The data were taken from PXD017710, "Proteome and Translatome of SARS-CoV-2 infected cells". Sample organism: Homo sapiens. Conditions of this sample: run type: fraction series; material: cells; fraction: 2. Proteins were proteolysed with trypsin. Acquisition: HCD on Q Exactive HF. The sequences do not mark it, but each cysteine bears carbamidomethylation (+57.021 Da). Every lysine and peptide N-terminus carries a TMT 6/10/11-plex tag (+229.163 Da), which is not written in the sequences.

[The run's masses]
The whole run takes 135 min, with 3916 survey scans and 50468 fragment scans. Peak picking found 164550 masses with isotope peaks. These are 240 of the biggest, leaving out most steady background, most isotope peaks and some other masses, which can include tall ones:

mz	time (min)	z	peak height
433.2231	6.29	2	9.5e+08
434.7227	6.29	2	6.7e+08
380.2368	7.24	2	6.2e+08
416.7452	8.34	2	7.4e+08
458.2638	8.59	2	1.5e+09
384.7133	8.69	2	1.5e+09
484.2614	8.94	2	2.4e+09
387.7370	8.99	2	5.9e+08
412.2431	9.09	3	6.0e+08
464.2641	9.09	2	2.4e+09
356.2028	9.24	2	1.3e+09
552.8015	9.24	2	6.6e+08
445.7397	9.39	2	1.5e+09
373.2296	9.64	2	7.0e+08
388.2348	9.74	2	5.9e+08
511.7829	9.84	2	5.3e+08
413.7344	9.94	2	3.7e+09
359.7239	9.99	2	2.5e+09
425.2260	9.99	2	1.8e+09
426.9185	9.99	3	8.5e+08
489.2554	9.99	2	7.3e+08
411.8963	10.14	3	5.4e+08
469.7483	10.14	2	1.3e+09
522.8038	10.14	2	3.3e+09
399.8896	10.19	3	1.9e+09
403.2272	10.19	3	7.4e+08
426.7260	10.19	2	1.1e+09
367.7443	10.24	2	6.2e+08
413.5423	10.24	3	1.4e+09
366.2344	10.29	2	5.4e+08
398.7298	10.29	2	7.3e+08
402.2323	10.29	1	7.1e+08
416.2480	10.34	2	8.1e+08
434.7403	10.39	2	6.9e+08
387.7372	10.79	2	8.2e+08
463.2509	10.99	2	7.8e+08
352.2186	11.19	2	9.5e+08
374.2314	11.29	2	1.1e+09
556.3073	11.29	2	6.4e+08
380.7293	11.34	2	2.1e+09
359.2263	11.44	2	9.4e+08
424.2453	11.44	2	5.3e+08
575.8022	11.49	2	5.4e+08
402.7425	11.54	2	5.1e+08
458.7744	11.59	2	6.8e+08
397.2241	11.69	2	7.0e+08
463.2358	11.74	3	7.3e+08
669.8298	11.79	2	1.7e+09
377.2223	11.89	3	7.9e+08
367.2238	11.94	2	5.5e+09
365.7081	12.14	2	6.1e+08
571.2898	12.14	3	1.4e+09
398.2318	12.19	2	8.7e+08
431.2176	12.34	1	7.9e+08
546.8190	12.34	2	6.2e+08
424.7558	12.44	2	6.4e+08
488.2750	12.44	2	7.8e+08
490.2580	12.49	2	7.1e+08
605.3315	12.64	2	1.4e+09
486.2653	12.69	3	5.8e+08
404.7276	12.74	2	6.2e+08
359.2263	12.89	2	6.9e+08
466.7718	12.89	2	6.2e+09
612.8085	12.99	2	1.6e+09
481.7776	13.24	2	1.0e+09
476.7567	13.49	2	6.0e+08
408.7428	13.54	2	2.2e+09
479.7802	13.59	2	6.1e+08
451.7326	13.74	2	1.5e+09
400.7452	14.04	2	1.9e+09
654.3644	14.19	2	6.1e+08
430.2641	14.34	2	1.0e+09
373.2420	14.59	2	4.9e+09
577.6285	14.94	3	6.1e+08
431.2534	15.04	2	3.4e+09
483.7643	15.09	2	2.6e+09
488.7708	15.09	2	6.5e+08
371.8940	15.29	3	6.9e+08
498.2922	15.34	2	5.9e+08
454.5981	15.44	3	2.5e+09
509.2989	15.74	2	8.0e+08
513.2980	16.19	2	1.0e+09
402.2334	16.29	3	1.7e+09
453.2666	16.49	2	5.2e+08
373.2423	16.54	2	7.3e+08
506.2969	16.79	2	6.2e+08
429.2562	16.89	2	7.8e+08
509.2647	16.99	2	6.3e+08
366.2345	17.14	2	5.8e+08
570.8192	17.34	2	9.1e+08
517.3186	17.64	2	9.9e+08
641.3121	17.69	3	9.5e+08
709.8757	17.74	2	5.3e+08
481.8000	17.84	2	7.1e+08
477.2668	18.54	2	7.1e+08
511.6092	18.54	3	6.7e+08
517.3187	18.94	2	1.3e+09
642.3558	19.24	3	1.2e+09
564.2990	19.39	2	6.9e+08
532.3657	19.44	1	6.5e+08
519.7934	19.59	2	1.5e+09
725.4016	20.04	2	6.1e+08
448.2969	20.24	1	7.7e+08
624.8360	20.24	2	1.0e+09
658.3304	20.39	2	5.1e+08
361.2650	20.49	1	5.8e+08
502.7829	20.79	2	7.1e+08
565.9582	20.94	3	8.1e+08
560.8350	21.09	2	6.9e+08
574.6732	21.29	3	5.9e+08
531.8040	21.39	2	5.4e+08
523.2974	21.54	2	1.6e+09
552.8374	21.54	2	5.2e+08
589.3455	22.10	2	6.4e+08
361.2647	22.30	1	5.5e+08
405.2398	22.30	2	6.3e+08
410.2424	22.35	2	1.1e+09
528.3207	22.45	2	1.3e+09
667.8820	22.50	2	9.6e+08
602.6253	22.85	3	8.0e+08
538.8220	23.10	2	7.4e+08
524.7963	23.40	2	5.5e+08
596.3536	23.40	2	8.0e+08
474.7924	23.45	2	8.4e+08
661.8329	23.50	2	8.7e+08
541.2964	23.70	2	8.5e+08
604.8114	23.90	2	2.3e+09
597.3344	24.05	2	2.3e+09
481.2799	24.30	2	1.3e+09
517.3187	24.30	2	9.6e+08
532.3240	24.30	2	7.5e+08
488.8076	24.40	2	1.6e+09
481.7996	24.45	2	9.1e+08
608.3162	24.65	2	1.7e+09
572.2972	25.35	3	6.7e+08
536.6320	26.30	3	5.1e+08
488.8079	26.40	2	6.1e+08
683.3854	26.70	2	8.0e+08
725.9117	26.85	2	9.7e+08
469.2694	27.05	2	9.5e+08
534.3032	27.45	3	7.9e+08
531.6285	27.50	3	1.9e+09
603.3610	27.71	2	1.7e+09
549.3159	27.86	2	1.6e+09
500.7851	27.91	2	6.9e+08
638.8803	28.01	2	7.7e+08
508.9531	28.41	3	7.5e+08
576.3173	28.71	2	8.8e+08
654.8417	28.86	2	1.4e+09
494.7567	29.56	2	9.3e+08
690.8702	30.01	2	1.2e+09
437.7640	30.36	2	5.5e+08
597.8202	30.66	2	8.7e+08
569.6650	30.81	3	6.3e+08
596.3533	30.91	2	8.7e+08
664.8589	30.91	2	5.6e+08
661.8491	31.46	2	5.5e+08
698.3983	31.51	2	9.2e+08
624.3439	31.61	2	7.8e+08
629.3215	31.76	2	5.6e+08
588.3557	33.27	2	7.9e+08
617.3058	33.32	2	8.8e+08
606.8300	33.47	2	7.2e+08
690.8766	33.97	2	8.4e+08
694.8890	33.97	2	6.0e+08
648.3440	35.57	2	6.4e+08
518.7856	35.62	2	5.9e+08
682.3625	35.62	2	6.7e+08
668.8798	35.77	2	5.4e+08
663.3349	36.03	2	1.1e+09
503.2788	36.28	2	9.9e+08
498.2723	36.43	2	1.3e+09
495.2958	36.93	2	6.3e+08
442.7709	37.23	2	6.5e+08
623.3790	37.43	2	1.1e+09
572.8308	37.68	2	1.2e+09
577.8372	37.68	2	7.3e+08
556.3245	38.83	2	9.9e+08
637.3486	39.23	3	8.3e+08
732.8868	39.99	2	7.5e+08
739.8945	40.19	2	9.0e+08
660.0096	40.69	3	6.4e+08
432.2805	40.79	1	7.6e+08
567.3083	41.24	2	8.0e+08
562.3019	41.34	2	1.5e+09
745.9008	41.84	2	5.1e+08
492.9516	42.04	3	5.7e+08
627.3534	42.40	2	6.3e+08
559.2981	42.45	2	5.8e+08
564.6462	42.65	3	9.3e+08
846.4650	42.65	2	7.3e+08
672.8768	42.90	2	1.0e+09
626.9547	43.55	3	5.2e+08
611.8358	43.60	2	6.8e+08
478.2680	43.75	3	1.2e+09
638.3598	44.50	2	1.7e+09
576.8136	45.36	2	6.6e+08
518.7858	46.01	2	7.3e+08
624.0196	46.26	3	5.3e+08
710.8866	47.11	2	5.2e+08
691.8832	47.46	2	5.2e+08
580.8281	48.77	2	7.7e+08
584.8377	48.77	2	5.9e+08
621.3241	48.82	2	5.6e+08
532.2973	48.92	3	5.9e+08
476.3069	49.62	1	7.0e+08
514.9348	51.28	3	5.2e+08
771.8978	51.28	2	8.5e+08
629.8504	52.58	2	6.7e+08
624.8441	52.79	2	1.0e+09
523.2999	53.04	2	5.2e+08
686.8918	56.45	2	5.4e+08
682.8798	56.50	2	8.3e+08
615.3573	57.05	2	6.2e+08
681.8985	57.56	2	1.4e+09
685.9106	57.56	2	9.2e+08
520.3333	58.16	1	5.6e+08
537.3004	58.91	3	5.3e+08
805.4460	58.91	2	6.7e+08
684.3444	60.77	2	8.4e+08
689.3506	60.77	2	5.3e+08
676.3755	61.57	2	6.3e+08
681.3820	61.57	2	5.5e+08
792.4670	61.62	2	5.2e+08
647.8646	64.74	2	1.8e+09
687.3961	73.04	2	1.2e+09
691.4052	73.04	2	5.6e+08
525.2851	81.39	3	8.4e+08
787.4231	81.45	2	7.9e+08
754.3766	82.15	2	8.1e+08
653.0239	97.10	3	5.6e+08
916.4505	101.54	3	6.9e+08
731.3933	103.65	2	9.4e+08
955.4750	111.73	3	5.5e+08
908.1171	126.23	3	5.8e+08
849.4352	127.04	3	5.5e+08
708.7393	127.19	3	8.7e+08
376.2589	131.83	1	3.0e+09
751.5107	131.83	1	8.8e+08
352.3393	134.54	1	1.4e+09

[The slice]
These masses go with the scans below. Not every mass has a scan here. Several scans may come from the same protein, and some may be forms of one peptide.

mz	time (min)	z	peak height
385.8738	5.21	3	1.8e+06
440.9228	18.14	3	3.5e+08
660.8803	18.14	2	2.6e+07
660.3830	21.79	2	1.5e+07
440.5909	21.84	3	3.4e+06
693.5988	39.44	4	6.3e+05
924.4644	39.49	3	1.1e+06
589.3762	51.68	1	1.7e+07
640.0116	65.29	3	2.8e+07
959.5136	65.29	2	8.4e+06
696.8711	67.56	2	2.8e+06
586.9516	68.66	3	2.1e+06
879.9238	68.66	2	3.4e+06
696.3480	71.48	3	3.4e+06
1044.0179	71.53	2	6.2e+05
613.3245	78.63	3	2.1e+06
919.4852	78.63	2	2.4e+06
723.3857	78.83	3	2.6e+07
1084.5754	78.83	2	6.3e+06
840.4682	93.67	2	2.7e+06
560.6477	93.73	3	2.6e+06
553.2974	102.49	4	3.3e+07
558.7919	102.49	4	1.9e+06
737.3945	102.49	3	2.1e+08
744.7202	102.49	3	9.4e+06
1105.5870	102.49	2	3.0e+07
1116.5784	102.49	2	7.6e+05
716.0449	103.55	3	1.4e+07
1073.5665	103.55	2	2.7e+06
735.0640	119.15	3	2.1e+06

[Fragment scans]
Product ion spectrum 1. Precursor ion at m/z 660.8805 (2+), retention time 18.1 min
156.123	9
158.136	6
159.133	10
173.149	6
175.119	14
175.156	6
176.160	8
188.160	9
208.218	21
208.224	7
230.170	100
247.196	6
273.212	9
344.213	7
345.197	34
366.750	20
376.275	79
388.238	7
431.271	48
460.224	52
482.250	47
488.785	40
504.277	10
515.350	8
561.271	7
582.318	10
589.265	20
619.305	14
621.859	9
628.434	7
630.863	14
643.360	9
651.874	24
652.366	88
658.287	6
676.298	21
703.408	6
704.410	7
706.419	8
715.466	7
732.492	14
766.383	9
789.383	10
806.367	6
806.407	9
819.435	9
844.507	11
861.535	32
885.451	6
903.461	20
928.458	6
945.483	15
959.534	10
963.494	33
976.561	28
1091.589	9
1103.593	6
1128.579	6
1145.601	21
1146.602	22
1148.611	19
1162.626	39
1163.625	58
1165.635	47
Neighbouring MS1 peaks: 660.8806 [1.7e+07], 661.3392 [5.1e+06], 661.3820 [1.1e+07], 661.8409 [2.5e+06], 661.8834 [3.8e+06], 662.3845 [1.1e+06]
Assignment: DDESLRK (confident)
What each peak is: 376.275 = y1; 732.492 = y4; 366.750 = y4(2+); 861.535 = y5; 431.271 = y5(2+); 976.561 = y6; 488.785 = y6(2+); 345.197 = b1; 460.224 = b2; 589.265 = b3; 676.298 = b4; 789.383 = b5; 945.483 = b6; 515.350 = y2-NH3; 628.434 = y3-NH3; 715.466 = y4-NH3; 844.507 = y5-NH3; 959.534 = y6-NH3; 658.287 = b4-H2O; 928.458 = b6-NH3; 561.271 = a3; 651.874 = p-H2O(2+); 652.366 = p-NH3(2+); 230.170 = cleaved tag

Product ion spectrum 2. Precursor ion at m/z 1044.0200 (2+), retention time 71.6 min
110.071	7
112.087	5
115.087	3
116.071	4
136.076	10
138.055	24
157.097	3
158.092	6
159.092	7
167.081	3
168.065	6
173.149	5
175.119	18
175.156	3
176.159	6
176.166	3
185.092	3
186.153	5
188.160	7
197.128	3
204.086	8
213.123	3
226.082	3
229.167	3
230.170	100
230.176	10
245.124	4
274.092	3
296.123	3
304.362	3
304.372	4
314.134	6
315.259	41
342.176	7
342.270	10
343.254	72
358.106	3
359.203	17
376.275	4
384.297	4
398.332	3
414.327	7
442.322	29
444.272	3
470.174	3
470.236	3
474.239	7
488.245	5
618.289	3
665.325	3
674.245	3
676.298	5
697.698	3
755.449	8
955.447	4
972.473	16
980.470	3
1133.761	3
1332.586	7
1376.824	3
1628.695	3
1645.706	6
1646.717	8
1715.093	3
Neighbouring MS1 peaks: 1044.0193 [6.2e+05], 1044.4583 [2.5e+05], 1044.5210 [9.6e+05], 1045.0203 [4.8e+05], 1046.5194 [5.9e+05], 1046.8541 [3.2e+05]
Assignment: IVPTDMNDQNLEEPSR (probable)
What each peak is: 175.119 = y1; 359.203 = y3; 488.245 = y4; 972.473 = y8; 1332.586 = y11; 1645.706 = y14; 343.254 = b1; 442.322 = b2; 755.449 = b5; 158.092 = y1-NH3; 245.124 = y2-NH3; 342.176 = y3-NH3; 470.236 = y4-H2O; 955.447 = y8-NH3; 1628.695 = y14-NH3; 315.259 = a1; 414.327 = a2; 157.097 = PS-CO internal; 167.081 = PS-H2O internal; 185.092 = PS internal; 197.128 = VP internal; 296.123 = PTD-H2O internal; 314.134 = PTD internal; 674.245 = PTDMND internal; 112.087 = R-NH3 immonium; 230.170 = cleaved tag; 1646.717 = y14 isotope

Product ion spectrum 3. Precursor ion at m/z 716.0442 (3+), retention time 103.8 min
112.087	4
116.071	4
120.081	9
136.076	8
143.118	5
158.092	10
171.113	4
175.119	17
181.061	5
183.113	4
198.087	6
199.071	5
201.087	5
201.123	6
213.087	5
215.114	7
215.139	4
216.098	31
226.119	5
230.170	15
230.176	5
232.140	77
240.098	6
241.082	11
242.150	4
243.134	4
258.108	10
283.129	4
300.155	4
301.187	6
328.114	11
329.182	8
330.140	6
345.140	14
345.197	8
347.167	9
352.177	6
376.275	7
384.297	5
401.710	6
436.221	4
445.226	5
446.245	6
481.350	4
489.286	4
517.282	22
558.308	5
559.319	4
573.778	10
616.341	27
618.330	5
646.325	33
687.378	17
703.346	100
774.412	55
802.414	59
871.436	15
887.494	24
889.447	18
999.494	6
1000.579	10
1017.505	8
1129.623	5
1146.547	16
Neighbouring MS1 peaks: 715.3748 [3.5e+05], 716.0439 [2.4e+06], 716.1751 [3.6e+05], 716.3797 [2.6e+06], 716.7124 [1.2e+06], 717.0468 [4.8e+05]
Assignment: DTAEGVSQELISAGLVDGR (confident)
What each peak is: 175.119 = y1; 232.140 = y2; 347.167 = y3; 559.319 = y5; 616.341 = y6; 687.378 = y7; 774.412 = y8; 887.494 = y9; 1000.579 = y10; 1129.623 = y11; 345.197 = b1; 446.245 = b2; 517.282 = b3; 646.325 = b4; 703.346 = b5; 802.414 = b6; 889.447 = b7; 1017.505 = b8; 1146.547 = b9; 158.092 = y1-NH3; 215.114 = y2-NH3; 330.140 = y3-NH3; 871.436 = b7-H2O; 999.494 = b8-H2O; 489.286 = a3; 618.330 = a4; 143.118 = GL-CO internal; 171.113 = GL internal; 183.113 = IS-H2O internal; 198.087 = SQ-H2O internal; 201.087 = AE internal; 201.123 = IS internal; 215.139 = EL-CO internal; 216.098 = SQ internal; 240.098 = QE-H2O internal; 242.150 = AGL internal; 243.134 = EL internal; 258.108 = QE internal; 329.182 = ISAG internal; 345.140 = SQE internal; 112.087 = R-NH3 immonium; 230.170 = cleaved tag

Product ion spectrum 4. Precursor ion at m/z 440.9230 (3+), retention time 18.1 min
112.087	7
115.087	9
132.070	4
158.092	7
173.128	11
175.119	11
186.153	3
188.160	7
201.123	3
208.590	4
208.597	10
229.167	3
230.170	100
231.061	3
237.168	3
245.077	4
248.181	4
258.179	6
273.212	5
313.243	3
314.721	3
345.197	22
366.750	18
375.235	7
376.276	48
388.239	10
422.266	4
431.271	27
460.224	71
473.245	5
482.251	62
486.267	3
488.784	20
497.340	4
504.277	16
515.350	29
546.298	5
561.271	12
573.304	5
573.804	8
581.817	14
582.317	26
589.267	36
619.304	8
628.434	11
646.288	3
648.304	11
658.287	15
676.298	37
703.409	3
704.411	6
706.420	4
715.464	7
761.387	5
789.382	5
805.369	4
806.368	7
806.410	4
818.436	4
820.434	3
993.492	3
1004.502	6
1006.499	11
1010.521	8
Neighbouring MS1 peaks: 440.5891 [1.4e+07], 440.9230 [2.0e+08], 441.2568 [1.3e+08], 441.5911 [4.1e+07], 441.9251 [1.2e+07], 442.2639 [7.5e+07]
The same neutral mass as scan 1, at another charge and at about the same time. The peaks in common include scan 1's b2, b3, b4, b5, y1, y4(2+), y5(2+) and y6(2+).
Assignment: DDESLRK (confident)
What each peak is: 376.276 = y1; 366.750 = y4(2+); 431.271 = y5(2+); 488.784 = y6(2+); 345.197 = b1; 460.224 = b2; 589.267 = b3; 676.298 = b4; 789.382 = b5; 473.245 = b6(2+); 515.350 = y2-NH3; 258.179 = y2-NH3(2+); 628.434 = y3-NH3; 314.721 = y3-NH3(2+); 715.464 = y4-NH3; 422.266 = y5-H2O(2+); 658.287 = b4-H2O; 561.271 = a3; 648.304 = a4; 761.387 = a5; 173.128 = SL-CO internal; 201.123 = SL internal; 245.077 = DE internal; 486.267 = ESLR internal; 112.087 = R-NH3 immonium; 230.170 = cleaved tag

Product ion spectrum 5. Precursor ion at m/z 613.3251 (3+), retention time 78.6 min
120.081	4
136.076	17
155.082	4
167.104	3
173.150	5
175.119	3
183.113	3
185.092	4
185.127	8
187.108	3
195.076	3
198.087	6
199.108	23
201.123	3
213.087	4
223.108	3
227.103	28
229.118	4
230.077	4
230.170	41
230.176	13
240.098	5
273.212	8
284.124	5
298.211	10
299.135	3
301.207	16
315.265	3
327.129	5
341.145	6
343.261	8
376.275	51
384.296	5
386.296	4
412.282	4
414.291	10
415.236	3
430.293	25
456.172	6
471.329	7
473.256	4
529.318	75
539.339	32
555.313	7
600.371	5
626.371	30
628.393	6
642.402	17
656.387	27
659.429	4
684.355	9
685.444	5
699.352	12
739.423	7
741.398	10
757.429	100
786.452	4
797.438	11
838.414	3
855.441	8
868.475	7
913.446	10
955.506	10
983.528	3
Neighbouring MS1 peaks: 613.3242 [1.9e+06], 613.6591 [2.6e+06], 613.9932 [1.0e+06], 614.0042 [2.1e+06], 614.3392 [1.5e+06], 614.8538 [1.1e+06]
Assignment: ALDLDPENDSYK (confident)
What each peak is: 376.275 = y1; 539.339 = y2; 626.371 = y3; 741.398 = y4; 855.441 = y5; 301.207 = b1; 414.291 = b2; 529.318 = b3; 642.402 = b4; 757.429 = b5; 983.528 = b7; 838.414 = y5-NH3; 739.423 = b5-H2O; 273.212 = a1; 386.296 = a2; 185.092 = DP-CO internal; 199.108 = PE-CO internal; 201.123 = LD-CO internal; 213.087 = DP internal; 227.103 = PE internal; 229.118 = LD internal; 230.077 = ND internal; 341.145 = PEN internal; 456.172 = DPEN internal; 136.076 = Y immonium; 230.170 = cleaved tag

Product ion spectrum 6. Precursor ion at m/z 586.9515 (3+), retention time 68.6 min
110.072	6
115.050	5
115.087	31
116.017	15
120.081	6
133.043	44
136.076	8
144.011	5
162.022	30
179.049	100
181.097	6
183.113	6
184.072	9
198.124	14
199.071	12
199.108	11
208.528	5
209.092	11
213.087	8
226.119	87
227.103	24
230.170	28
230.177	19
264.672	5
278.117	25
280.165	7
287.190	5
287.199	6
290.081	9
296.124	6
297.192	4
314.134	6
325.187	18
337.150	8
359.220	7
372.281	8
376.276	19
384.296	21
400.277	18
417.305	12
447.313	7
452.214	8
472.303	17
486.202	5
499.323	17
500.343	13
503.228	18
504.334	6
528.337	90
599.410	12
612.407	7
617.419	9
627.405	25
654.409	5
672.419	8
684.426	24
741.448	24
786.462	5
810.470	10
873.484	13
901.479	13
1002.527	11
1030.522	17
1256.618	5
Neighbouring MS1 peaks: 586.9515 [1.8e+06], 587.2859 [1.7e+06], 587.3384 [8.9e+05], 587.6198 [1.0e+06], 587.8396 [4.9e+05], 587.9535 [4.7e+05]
Assignment: GLQVGGCEPEPQVC (confident)
What each peak is: 179.049 = y1; 278.117 = y2; 503.228 = y4; 287.190 = b1; 400.277 = b2; 528.337 = b3; 627.405 = b4; 684.426 = b5; 741.448 = b6; 901.479 = b7; 1030.522 = b8; 1256.618 = b10; 486.202 = y4-NH3; 372.281 = a2; 500.343 = a3; 599.410 = a4; 873.484 = a7; 1002.527 = a8; 325.187 = PQV internal; 452.214 = PEPQ internal; 133.043 = C(cam) immonium; 230.170 = cleaved tag

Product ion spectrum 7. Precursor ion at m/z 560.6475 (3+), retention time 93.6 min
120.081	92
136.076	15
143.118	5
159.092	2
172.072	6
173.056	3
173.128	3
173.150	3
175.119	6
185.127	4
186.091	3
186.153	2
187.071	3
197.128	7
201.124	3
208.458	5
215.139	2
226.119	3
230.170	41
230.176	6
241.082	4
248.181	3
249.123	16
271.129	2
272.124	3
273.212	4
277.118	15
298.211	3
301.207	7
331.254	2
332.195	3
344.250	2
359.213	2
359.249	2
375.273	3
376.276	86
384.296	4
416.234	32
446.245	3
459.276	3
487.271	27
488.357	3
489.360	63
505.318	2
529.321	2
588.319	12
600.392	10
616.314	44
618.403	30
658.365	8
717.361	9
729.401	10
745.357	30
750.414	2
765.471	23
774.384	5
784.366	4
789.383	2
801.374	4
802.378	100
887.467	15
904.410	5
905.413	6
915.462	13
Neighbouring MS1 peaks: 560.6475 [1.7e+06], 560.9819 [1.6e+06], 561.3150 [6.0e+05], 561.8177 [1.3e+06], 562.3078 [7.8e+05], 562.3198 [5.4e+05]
Assignment: ADAEEGIFEIK (confident)
What each peak is: 376.276 = y1; 489.360 = y2; 618.403 = y3; 765.471 = y4; 301.207 = b1; 416.234 = b2; 487.271 = b3; 616.314 = b4; 745.357 = b5; 802.378 = b6; 915.462 = b7; 359.249 = y1-NH3; 600.392 = y3-H2O; 784.366 = b6-H2O; 273.212 = a1; 459.276 = a3; 588.319 = a4; 717.361 = a5; 774.384 = a6; 887.467 = a7; 187.071 = DA internal; 249.123 = FE-CO internal; 277.118 = FE internal; 120.081 = F immonium; 230.170 = cleaved tag

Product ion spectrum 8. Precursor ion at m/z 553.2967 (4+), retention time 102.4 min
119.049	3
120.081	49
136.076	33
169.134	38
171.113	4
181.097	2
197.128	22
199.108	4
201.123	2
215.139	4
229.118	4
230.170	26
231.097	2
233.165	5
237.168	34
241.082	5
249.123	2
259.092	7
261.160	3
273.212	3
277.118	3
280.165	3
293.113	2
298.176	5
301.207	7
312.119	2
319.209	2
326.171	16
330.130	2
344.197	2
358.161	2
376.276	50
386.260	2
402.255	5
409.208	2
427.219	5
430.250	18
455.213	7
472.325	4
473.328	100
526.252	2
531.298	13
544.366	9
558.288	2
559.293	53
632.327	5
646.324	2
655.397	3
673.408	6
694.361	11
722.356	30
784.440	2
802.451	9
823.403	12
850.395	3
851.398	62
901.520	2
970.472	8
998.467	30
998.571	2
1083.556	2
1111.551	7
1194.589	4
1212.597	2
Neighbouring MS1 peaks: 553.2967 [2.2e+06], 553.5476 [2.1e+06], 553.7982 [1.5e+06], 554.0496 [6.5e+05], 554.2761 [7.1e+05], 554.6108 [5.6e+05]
Assignment: AEEYEFLTPVEEAPK (confident)
What each peak is: 376.276 = y1; 473.328 = y2; 237.168 = y2(2+); 544.366 = y3; 673.408 = y4; 802.451 = y5; 901.520 = y6; 998.571 = y7; 301.207 = b1; 430.250 = b2; 559.293 = b3; 722.356 = b4; 851.398 = b5; 998.467 = b6; 1111.551 = b7; 1212.597 = b8; 655.397 = y4-H2O; 784.440 = y5-H2O; 1194.589 = b8-H2O; 273.212 = a1; 402.255 = a2; 531.298 = a3; 694.361 = a4; 823.403 = a5; 970.472 = a6; 1083.556 = a7; 169.134 = PV-CO internal; 171.113 = TP-CO internal; 181.097 = TP-H2O internal; 197.128 = PV internal; 199.108 = TP internal; 201.123 = VE-CO internal; 215.139 = LT internal; 229.118 = VE internal; 231.097 = EE-CO internal; 233.165 = FL-CO internal; 241.082 = EE-H2O internal; 249.123 = EF-CO internal; 259.092 = EE internal; 261.160 = FL internal; 277.118 = EF internal; 280.165 = TPV-H2O internal; 293.113 = EY internal; 298.176 = TPV internal; 312.119 = EEA-H2O internal; 326.171 = PVE internal; 330.130 = EEA internal; 358.161 = VEE internal; 427.219 = TPVE internal; 455.213 = PVEE internal; 526.252 = PVEEA internal; 120.081 = F immonium; 136.076 = Y immonium; 230.170 = cleaved tag

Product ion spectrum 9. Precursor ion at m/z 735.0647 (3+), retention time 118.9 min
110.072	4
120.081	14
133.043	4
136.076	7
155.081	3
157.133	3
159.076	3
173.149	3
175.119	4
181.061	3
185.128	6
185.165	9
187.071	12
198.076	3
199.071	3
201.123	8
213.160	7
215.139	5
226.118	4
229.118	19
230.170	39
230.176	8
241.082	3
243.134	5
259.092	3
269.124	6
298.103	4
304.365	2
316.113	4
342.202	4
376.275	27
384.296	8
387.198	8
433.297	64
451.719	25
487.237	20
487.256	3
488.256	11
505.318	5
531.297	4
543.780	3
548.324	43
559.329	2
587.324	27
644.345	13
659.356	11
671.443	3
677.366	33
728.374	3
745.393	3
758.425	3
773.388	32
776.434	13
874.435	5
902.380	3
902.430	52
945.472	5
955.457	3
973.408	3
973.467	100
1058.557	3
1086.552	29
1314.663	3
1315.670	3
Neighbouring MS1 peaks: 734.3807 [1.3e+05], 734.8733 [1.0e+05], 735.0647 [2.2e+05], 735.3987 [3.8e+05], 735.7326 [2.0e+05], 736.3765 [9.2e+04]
Assignment: no confident match

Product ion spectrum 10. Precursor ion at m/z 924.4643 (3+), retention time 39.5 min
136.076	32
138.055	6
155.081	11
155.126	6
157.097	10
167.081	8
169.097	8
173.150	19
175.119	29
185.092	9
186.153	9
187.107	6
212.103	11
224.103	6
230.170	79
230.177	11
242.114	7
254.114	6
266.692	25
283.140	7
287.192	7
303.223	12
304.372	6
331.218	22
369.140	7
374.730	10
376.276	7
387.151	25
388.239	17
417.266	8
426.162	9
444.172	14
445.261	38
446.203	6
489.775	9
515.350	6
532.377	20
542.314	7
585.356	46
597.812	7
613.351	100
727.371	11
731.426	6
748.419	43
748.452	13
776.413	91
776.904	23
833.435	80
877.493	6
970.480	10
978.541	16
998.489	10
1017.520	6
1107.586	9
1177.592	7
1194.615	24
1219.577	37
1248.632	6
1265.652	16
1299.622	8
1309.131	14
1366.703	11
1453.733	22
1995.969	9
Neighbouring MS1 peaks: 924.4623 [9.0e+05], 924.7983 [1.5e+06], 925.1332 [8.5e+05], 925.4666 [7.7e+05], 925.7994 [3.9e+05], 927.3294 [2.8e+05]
Assignment: TGGPAYGPSSDVSTASETESEKR (confident)
What each peak is: 175.119 = y1; 532.377 = y2; 266.692 = y2(2+); 748.452 = y4; 374.730 = y4(2+); 877.493 = y5; 978.541 = y6; 489.775 = y6(2+); 1107.586 = y7; 1194.615 = y8; 597.812 = y8(2+); 1265.652 = y9; 1366.703 = y10; 1453.733 = y11; 727.371 = y11(2+); 776.904 = y12(2+); 1995.969 = y17; 998.489 = y17(2+); 331.218 = b1; 388.239 = b2; 445.261 = b3; 542.314 = b4; 613.351 = b5; 776.413 = b6; 833.435 = b7; 1017.520 = b9; 1219.577 = b11; 515.350 = y2-NH3; 731.426 = y4-NH3; 1177.592 = y8-NH3; 1248.632 = y9-NH3; 303.223 = a1; 417.266 = a3; 585.356 = a5; 748.419 = a6; 155.081 = GP internal; 157.097 = PS-CO internal; 167.081 = PS-H2O internal; 169.097 = PA internal; 185.092 = PS internal; 187.107 = VS internal; 212.103 = GGP internal; 224.103 = GPS-H2O internal; 242.114 = GPS internal; 283.140 = GGPA internal; 387.151 = PSSD internal; 136.076 = Y immonium; 230.170 = cleaved tag

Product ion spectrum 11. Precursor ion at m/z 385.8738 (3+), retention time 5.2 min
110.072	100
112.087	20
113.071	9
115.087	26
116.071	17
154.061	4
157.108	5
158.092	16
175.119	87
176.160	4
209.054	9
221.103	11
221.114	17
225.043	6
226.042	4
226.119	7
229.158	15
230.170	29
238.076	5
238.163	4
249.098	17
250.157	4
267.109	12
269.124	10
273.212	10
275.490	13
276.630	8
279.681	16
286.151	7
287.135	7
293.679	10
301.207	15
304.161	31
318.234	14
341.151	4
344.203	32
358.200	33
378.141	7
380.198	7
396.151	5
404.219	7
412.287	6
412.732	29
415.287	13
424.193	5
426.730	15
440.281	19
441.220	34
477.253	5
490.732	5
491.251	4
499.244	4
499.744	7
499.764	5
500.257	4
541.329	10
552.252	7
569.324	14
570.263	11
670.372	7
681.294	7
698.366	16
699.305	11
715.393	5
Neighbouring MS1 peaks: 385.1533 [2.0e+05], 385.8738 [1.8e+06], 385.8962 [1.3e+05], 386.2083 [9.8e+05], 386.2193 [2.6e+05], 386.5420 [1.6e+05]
Assignment: AREEHER (confident)
What each peak is: 175.119 = y1; 304.161 = y2; 441.220 = y3; 221.114 = y3(2+); 570.263 = y4; 699.305 = y5; 301.207 = b1; 229.158 = b2(2+); 293.679 = b3(2+); 715.393 = b4; 358.200 = b4(2+); 426.730 = b5(2+); 491.251 = b6(2+); 157.108 = y1-H2O; 158.092 = y1-NH3; 286.151 = y2-H2O; 287.135 = y2-NH3; 424.193 = y3-NH3; 552.252 = y4-H2O; 276.630 = y4-H2O(2+); 681.294 = y5-H2O; 341.151 = y5-H2O(2+); 440.281 = b2-NH3; 569.324 = b3-NH3; 698.366 = b4-NH3; 273.212 = a1; 380.198 = p-NH3(3+); 249.098 = EH-H2O internal; 267.109 = EH internal; 378.141 = EEH-H2O internal; 396.151 = EEH internal; 110.072 = H immonium; 112.087 = R-NH3 immonium; 230.170 = cleaved tag

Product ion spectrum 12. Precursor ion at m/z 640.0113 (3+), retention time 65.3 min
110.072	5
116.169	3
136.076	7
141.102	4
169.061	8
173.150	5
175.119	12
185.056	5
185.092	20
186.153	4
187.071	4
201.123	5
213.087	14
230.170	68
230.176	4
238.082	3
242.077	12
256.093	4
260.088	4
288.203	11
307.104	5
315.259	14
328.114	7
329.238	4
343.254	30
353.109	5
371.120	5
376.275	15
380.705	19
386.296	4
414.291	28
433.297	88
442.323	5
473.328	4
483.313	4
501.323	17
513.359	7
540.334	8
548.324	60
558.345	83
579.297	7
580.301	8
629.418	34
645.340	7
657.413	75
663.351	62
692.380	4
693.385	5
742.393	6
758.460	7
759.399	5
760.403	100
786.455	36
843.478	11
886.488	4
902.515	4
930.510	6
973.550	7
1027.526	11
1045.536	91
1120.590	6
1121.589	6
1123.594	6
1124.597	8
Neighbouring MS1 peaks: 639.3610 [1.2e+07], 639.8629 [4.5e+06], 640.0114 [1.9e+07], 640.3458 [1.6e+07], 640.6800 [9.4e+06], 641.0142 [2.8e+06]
Assignment: LASGVEGSDIPDDGK (confident)
What each peak is: 376.275 = y1; 433.297 = y2; 548.324 = y3; 663.351 = y4; 760.403 = y5; 380.705 = y5(2+); 343.254 = b1; 414.291 = b2; 501.323 = b3; 558.345 = b4; 657.413 = b5; 786.455 = b6; 843.478 = b7; 930.510 = b8; 1045.536 = b9; 645.340 = y4-H2O; 742.393 = y5-H2O; 483.313 = b3-H2O; 540.334 = b4-H2O; 1027.526 = b9-H2O; 315.259 = a1; 386.296 = a2; 473.328 = a3; 629.418 = a5; 758.460 = a6; 902.515 = a8; 169.061 = EG-H2O internal; 185.092 = PD-CO internal; 187.071 = EG internal; 213.087 = PD internal; 242.077 = GSD-H2O internal; 260.088 = GSD internal; 328.114 = PDD internal; 230.170 = cleaved tag

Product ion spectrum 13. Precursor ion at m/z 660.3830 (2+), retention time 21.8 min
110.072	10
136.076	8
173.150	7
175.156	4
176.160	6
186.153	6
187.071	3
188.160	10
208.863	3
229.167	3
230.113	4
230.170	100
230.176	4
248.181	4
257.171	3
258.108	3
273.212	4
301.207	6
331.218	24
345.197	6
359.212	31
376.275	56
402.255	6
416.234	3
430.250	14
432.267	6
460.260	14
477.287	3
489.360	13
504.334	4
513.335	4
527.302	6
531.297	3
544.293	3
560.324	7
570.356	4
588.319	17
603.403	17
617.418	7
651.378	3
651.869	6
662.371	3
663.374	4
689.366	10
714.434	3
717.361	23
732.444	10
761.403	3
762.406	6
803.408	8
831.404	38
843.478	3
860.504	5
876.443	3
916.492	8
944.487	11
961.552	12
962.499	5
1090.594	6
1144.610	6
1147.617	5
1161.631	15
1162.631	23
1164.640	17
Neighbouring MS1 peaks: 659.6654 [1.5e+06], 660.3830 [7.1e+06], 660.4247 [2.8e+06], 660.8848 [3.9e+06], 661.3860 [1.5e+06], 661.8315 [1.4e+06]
Assignment: ETQENIK (confident)
What each peak is: 376.275 = y1; 489.360 = y2; 603.403 = y3; 732.444 = y4; 860.504 = y5; 961.552 = y6; 359.212 = b1; 460.260 = b2; 588.319 = b3; 717.361 = b4; 831.404 = b5; 944.487 = b6; 714.434 = y4-H2O; 843.478 = y5-NH3; 331.218 = a1; 432.267 = a2; 560.324 = a3; 689.366 = a4; 803.408 = a5; 916.492 = a6; 651.378 = p-H2O(2+); 651.869 = p-NH3(2+); 230.113 = TQ internal; 258.108 = QE internal; 230.170 = cleaved tag

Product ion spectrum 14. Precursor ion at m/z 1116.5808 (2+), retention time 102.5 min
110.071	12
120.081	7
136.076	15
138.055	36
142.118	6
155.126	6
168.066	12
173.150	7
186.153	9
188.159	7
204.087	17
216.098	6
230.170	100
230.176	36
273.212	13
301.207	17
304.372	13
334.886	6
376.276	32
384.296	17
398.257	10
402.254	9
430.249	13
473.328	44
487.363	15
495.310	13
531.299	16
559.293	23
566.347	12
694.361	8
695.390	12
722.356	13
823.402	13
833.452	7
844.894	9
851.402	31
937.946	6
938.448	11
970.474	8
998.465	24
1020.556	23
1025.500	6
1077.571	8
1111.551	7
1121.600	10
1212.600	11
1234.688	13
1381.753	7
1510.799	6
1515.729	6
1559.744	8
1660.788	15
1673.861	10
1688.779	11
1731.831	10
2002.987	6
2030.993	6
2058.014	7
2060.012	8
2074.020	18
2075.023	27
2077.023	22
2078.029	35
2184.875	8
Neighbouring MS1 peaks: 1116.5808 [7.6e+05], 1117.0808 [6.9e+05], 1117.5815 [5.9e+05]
Relative to scan 8, this peptide measures about 21.99 Da heavier. The peaks in common include that scan's b3, b4, b5, b6, b7, b8, y1 and y2. Moved by the same mass: that scan's y7 to 1020.556.
Assignment: AEEYEFLTPVEEAPK and a sodium ion in place of a proton (+21.982 Da), position not fixed by the fragments (probable)
What each peak is: 376.276 = y1; 473.328 = y2; 1020.556 = y7; 1121.600 = y8; 1234.688 = y9; 1381.753 = y10; 1510.799 = y11; 1673.861 = y12; 301.207 = b1; 430.249 = b2; 559.293 = b3; 722.356 = b4; 851.402 = b5; 998.465 = b6; 1111.551 = b7; 1212.600 = b8; 1559.744 = b11; 1688.779 = b12; 273.212 = a1; 402.254 = a2; 531.299 = a3; 694.361 = a4; 823.402 = a5; 970.474 = a6; 1660.788 = a12; 120.081 = F immonium; 136.076 = Y immonium; 230.170 = cleaved tag

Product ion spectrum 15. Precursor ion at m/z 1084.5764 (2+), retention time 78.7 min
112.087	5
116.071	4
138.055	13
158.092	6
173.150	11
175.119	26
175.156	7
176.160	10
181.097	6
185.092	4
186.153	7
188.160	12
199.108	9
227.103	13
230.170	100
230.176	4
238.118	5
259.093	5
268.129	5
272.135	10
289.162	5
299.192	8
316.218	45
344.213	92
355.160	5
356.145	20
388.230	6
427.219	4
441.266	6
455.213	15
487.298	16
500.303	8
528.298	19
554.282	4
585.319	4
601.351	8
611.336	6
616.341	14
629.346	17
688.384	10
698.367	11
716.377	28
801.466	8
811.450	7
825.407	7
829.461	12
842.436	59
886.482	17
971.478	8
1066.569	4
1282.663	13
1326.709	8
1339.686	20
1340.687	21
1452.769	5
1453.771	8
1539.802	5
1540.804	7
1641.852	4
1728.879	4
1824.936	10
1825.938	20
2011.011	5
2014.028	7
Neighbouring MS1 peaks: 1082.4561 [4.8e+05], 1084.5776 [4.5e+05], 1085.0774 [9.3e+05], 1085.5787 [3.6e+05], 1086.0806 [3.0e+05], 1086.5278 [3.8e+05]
Assignment: NPSTSLGPTLEPEEVVNR (confident)
What each peak is: 175.119 = y1; 289.162 = y2; 388.230 = y3; 487.298 = y4; 616.341 = y5; 842.436 = y7; 971.478 = y8; 1282.663 = y11; 1339.686 = y12; 1452.769 = y13; 1539.802 = y14; 1824.936 = y17; 344.213 = b1; 441.266 = b2; 528.298 = b3; 629.346 = b4; 716.377 = b5; 829.461 = b6; 886.482 = b7; 1326.709 = b11; 158.092 = y1-NH3; 272.135 = y2-NH3; 825.407 = y7-NH3; 611.336 = b4-H2O; 698.367 = b5-H2O; 811.450 = b6-H2O; 1066.569 = b9-H2O; 316.218 = a1; 500.303 = a3; 601.351 = a4; 688.384 = a5; 801.466 = a6; 181.097 = PT-H2O internal; 185.092 = PS internal; 199.108 = PT internal; 227.103 = EP internal; 259.093 = EE internal; 356.145 = EPE internal; 455.213 = PEEV internal; 554.282 = PEEVV internal; 112.087 = R-NH3 immonium; 230.170 = cleaved tag; 1340.687 = y12 isotope; 1453.771 = y13 isotope; 1540.804 = y14 isotope; 1825.938 = y17 isotope

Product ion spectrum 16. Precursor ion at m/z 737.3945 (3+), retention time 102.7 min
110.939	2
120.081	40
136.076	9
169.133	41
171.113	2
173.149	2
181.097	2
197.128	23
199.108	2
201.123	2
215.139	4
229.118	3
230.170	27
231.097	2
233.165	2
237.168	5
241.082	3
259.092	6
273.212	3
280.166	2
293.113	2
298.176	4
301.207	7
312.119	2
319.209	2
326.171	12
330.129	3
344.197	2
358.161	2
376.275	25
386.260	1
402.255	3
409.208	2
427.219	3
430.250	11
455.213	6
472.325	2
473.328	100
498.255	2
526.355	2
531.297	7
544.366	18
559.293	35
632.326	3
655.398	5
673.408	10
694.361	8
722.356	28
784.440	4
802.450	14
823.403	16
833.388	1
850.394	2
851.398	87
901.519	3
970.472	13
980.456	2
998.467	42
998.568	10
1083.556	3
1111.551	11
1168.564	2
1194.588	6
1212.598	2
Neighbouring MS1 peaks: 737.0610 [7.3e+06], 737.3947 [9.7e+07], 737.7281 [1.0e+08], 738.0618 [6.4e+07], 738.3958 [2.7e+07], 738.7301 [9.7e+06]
Same neutral mass as scan 8, at another charge and at about the same time. Shared peaks include scan 8's y1, y2, y2(2+), y3, y4, y5, y6 and y7.
Assignment: AEEYEFLTPVEEAPK (confident)
What each peak is: 376.275 = y1; 473.328 = y2; 237.168 = y2(2+); 544.366 = y3; 673.408 = y4; 802.450 = y5; 901.519 = y6; 998.568 = y7; 301.207 = b1; 430.250 = b2; 559.293 = b3; 722.356 = b4; 851.398 = b5; 998.467 = b6; 1111.551 = b7; 1212.598 = b8; 526.355 = y3-H2O; 655.398 = y4-H2O; 784.440 = y5-H2O; 833.388 = b5-H2O; 980.456 = b6-H2O; 1194.588 = b8-H2O; 273.212 = a1; 402.255 = a2; 531.297 = a3; 694.361 = a4; 823.403 = a5; 970.472 = a6; 1083.556 = a7; 169.133 = PV-CO internal; 171.113 = TP-CO internal; 181.097 = TP-H2O internal; 197.128 = PV internal; 199.108 = TP internal; 201.123 = VE-CO internal; 215.139 = LT internal; 229.118 = VE internal; 231.097 = EE-CO internal; 241.082 = EE-H2O internal; 259.092 = EE internal; 280.166 = TPV-H2O internal; 293.113 = EY internal; 298.176 = TPV internal; 312.119 = EEA-H2O internal; 326.171 = PVE internal; 330.129 = EEA internal; 358.161 = VEE internal; 427.219 = TPVE internal; 455.213 = PVEE internal; 120.081 = F immonium; 136.076 = Y immonium; 230.170 = cleaved tag

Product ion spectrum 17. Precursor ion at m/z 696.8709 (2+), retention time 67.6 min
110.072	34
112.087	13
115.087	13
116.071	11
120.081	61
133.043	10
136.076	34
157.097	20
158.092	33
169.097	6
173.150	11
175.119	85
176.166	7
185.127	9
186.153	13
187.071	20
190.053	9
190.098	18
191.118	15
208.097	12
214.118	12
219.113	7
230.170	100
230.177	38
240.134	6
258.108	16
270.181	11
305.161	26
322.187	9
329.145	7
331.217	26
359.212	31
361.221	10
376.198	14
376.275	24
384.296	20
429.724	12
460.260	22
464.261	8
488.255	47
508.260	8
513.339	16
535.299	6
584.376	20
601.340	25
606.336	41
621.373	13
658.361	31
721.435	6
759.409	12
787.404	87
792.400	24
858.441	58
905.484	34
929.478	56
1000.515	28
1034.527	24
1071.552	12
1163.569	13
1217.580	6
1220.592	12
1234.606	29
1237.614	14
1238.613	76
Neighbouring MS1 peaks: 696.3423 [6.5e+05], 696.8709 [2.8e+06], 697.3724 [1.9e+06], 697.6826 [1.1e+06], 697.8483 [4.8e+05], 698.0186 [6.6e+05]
Assignment: EELGEAAAAFR (confident)
What each peak is: 175.119 = y1; 322.187 = y2; 464.261 = y4; 535.299 = y5; 606.336 = y6; 792.400 = y8; 905.484 = y9; 1034.527 = y10; 359.212 = b1; 488.255 = b2; 601.340 = b3; 658.361 = b4; 787.404 = b5; 858.441 = b6; 929.478 = b7; 1000.515 = b8; 1071.552 = b9; 158.092 = y1-NH3; 305.161 = y2-NH3; 376.198 = y3-NH3; 331.217 = a1; 460.260 = a2; 759.409 = a5; 187.071 = GE internal; 191.118 = AF-CO internal; 214.118 = AAA internal; 219.113 = AF internal; 258.108 = GEA internal; 329.145 = GEAA internal; 112.087 = R-NH3 immonium; 120.081 = F immonium; 230.170 = cleaved tag

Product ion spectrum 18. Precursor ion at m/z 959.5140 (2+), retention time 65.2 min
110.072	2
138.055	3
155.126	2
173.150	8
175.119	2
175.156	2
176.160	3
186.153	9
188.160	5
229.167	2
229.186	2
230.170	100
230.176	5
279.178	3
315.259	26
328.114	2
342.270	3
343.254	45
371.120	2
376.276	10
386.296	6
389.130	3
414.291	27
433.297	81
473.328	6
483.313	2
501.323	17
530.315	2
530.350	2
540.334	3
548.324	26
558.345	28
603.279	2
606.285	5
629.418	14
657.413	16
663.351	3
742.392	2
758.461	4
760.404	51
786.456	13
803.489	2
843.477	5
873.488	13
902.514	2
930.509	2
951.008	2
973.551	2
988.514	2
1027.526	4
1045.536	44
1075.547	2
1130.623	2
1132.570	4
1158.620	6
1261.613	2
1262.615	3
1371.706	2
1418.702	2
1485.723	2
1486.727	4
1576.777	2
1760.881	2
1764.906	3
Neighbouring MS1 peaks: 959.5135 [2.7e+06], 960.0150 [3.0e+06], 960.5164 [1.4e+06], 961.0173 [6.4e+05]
The same neutral mass as scan 12, at another charge and at about the same time. The peaks in common include scan 12's b7, b8, b9, y1, y2, y3, y4 and y5.
Assignment: LASGVEGSDIPDDGK (confident)
What each peak is: 376.276 = y1; 433.297 = y2; 548.324 = y3; 663.351 = y4; 760.404 = y5; 873.488 = y6; 988.514 = y7; 1075.547 = y8; 1132.570 = y9; 1261.613 = y10; 343.254 = b1; 414.291 = b2; 501.323 = b3; 558.345 = b4; 657.413 = b5; 786.456 = b6; 843.477 = b7; 930.509 = b8; 1045.536 = b9; 1158.620 = b10; 1485.723 = b13; 530.315 = y3-H2O; 742.392 = y5-H2O; 1486.727 = y13-H2O; 483.313 = b3-H2O; 540.334 = b4-H2O; 1027.526 = b9-H2O; 315.259 = a1; 386.296 = a2; 473.328 = a3; 530.350 = a4; 629.418 = a5; 758.461 = a6; 902.514 = a8; 1130.623 = a10; 328.114 = PDD internal; 389.130 = EGSD internal; 230.170 = cleaved tag

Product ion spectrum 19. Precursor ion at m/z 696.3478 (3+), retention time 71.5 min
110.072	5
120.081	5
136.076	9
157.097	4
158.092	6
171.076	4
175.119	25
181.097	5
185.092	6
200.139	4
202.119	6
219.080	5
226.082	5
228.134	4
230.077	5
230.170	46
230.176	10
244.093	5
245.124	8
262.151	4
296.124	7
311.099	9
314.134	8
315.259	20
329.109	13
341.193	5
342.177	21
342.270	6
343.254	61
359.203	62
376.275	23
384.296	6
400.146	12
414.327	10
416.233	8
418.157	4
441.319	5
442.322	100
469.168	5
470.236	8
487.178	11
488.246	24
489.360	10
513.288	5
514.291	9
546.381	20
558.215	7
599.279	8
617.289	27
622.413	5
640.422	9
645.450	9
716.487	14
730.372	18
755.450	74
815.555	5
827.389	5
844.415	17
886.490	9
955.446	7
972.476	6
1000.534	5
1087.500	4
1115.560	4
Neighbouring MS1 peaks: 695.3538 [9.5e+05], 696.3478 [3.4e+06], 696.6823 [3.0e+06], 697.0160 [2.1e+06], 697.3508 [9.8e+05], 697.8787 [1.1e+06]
The same neutral mass as scan 2, in a different charge state and at about the same time. Shared peaks include scan 2's b1, b2, b5, y1, y3, y4 and y8.
Assignment: IVPTDMNDQNLEEPSR (confident)
What each peak is: 175.119 = y1; 262.151 = y2; 359.203 = y3; 488.246 = y4; 617.289 = y5; 730.372 = y6; 844.415 = y7; 972.476 = y8; 1087.500 = y9; 343.254 = b1; 442.322 = b2; 640.422 = b4; 755.450 = b5; 886.490 = b6; 1000.534 = b7; 1115.560 = b8; 158.092 = y1-NH3; 245.124 = y2-NH3; 341.193 = y3-H2O; 342.177 = y3-NH3; 470.236 = y4-H2O; 599.279 = y5-H2O; 827.389 = y7-NH3; 955.446 = y8-NH3; 622.413 = b4-H2O; 315.259 = a1; 414.327 = a2; 157.097 = PS-CO internal; 185.092 = PS internal; 200.139 = NL-CO internal; 228.134 = NL internal; 230.077 = ND internal; 244.093 = DQ internal; 296.124 = PTD-H2O internal; 314.134 = PTD internal; 230.170 = cleaved tag

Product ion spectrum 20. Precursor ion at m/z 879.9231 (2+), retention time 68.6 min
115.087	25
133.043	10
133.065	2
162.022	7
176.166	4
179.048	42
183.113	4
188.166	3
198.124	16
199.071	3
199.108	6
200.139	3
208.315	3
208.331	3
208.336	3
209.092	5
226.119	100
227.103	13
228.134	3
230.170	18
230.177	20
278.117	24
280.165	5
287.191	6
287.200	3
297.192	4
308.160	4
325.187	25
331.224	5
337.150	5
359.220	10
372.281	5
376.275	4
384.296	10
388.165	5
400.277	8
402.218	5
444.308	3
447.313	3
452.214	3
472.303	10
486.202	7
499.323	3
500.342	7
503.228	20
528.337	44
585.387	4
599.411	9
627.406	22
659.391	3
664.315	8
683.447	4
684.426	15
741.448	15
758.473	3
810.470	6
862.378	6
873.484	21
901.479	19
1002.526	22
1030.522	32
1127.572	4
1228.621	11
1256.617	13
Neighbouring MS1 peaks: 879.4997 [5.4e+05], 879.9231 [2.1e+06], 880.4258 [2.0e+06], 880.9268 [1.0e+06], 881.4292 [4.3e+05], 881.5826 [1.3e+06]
Same neutral mass as scan 6, at another charge and at about the same time. The peaks in common include scan 6's b5, b6, b7, b8, b10, y1, y2 and y4.
Assignment: GLQVGGCEPEPQVC (confident)
What each peak is: 179.048 = y1; 278.117 = y2; 503.228 = y4; 287.191 = b1; 400.277 = b2; 528.337 = b3; 627.406 = b4; 684.426 = b5; 741.448 = b6; 901.479 = b7; 1030.522 = b8; 1127.572 = b9; 1256.617 = b10; 388.165 = y3-H2O; 486.202 = y4-NH3; 372.281 = a2; 500.342 = a3; 599.411 = a4; 873.484 = a7; 1002.526 = a8; 1228.621 = a10; 325.187 = PQV internal; 452.214 = PEPQ internal; 133.043 = C(cam) immonium; 230.170 = cleaved tag

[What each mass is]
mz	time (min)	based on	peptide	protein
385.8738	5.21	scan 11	AREEHER	ST13
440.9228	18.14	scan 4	DDESLRK	ARHGDIA
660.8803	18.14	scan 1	DDESLRK	ARHGDIA
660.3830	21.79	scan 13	ETQENIK	THOP1
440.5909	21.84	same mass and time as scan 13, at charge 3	ETQENIK	THOP1
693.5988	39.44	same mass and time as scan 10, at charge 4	TGGPAYGPSSDVSTASETESEKR	FXR2
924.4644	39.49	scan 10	TGGPAYGPSSDVSTASETESEKR	FXR2
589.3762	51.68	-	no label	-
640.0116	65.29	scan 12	LASGVEGSDIPDDGK	OXSR1
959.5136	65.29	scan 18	LASGVEGSDIPDDGK	OXSR1
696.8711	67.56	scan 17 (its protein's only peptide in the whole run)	EELGEAAAAFR	NUDT16 (rests on one peptide)
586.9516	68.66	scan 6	GLQVGGCEPEPQVC	THOP1
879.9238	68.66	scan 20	GLQVGGCEPEPQVC	THOP1
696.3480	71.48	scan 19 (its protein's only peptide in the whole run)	IVPTDMNDQNLEEPSR	ALG9 (rests on one peptide)
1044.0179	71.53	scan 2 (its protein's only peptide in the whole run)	IVPTDMNDQNLEEPSR	ALG9 (rests on one peptide)
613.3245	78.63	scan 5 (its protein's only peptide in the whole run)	ALDLDPENDSYK	SGTB (rests on one peptide)
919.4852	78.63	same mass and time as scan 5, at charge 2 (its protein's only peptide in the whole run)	ALDLDPENDSYK	SGTB (rests on one peptide)
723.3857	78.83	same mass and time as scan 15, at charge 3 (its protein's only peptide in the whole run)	NPSTSLGPTLEPEEVVNR	HSD17B11 (rests on one peptide)
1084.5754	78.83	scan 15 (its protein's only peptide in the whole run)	NPSTSLGPTLEPEEVVNR	HSD17B11 (rests on one peptide)
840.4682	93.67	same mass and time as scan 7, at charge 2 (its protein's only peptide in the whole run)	ADAEEGIFEIK	TBC1D2 (rests on one peptide)
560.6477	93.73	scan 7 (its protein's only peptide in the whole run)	ADAEEGIFEIK	TBC1D2 (rests on one peptide)
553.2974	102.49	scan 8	AEEYEFLTPVEEAPK	ARHGDIA
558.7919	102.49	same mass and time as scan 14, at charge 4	AEEYEFLTPVEEAPK and a sodium ion in place of a proton (+21.982 Da), position not fixed by the fragments	ARHGDIA
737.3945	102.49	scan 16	AEEYEFLTPVEEAPK	ARHGDIA
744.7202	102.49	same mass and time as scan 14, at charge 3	AEEYEFLTPVEEAPK, carrying a sodium ion in place of a proton (+21.982 Da) at an undetermined site	ARHGDIA
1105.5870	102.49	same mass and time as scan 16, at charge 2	AEEYEFLTPVEEAPK	ARHGDIA
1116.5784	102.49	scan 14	AEEYEFLTPVEEAPK, carrying a sodium ion in place of a proton (+21.982 Da) at an undetermined site	ARHGDIA
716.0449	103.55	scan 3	DTAEGVSQELISAGLVDGR	OXSR1
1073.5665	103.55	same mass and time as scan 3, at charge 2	DTAEGVSQELISAGLVDGR	OXSR1
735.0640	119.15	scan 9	no label	-

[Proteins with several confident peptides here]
- Scans 1, 4, 8, 14 and 16: 2 peptides of Rho GDP-dissociation inhibitor 1 (ARHGDIA, P52565). These scans cover residues 44-50 and 153-167 of its 204 residues.
- Scans 3, 12 and 18: 2 peptides of Serine/threonine-protein kinase OSR1 (OXSR1, O95747). These scans cover residues 459-477 and 503-517 of its 527 residues.
- Scans 6, 13 and 20: 2 peptides of Thimet oligopeptidase (THOP1, P52888). These scans cover residues 159-165 and 676-689 of its 689 residues.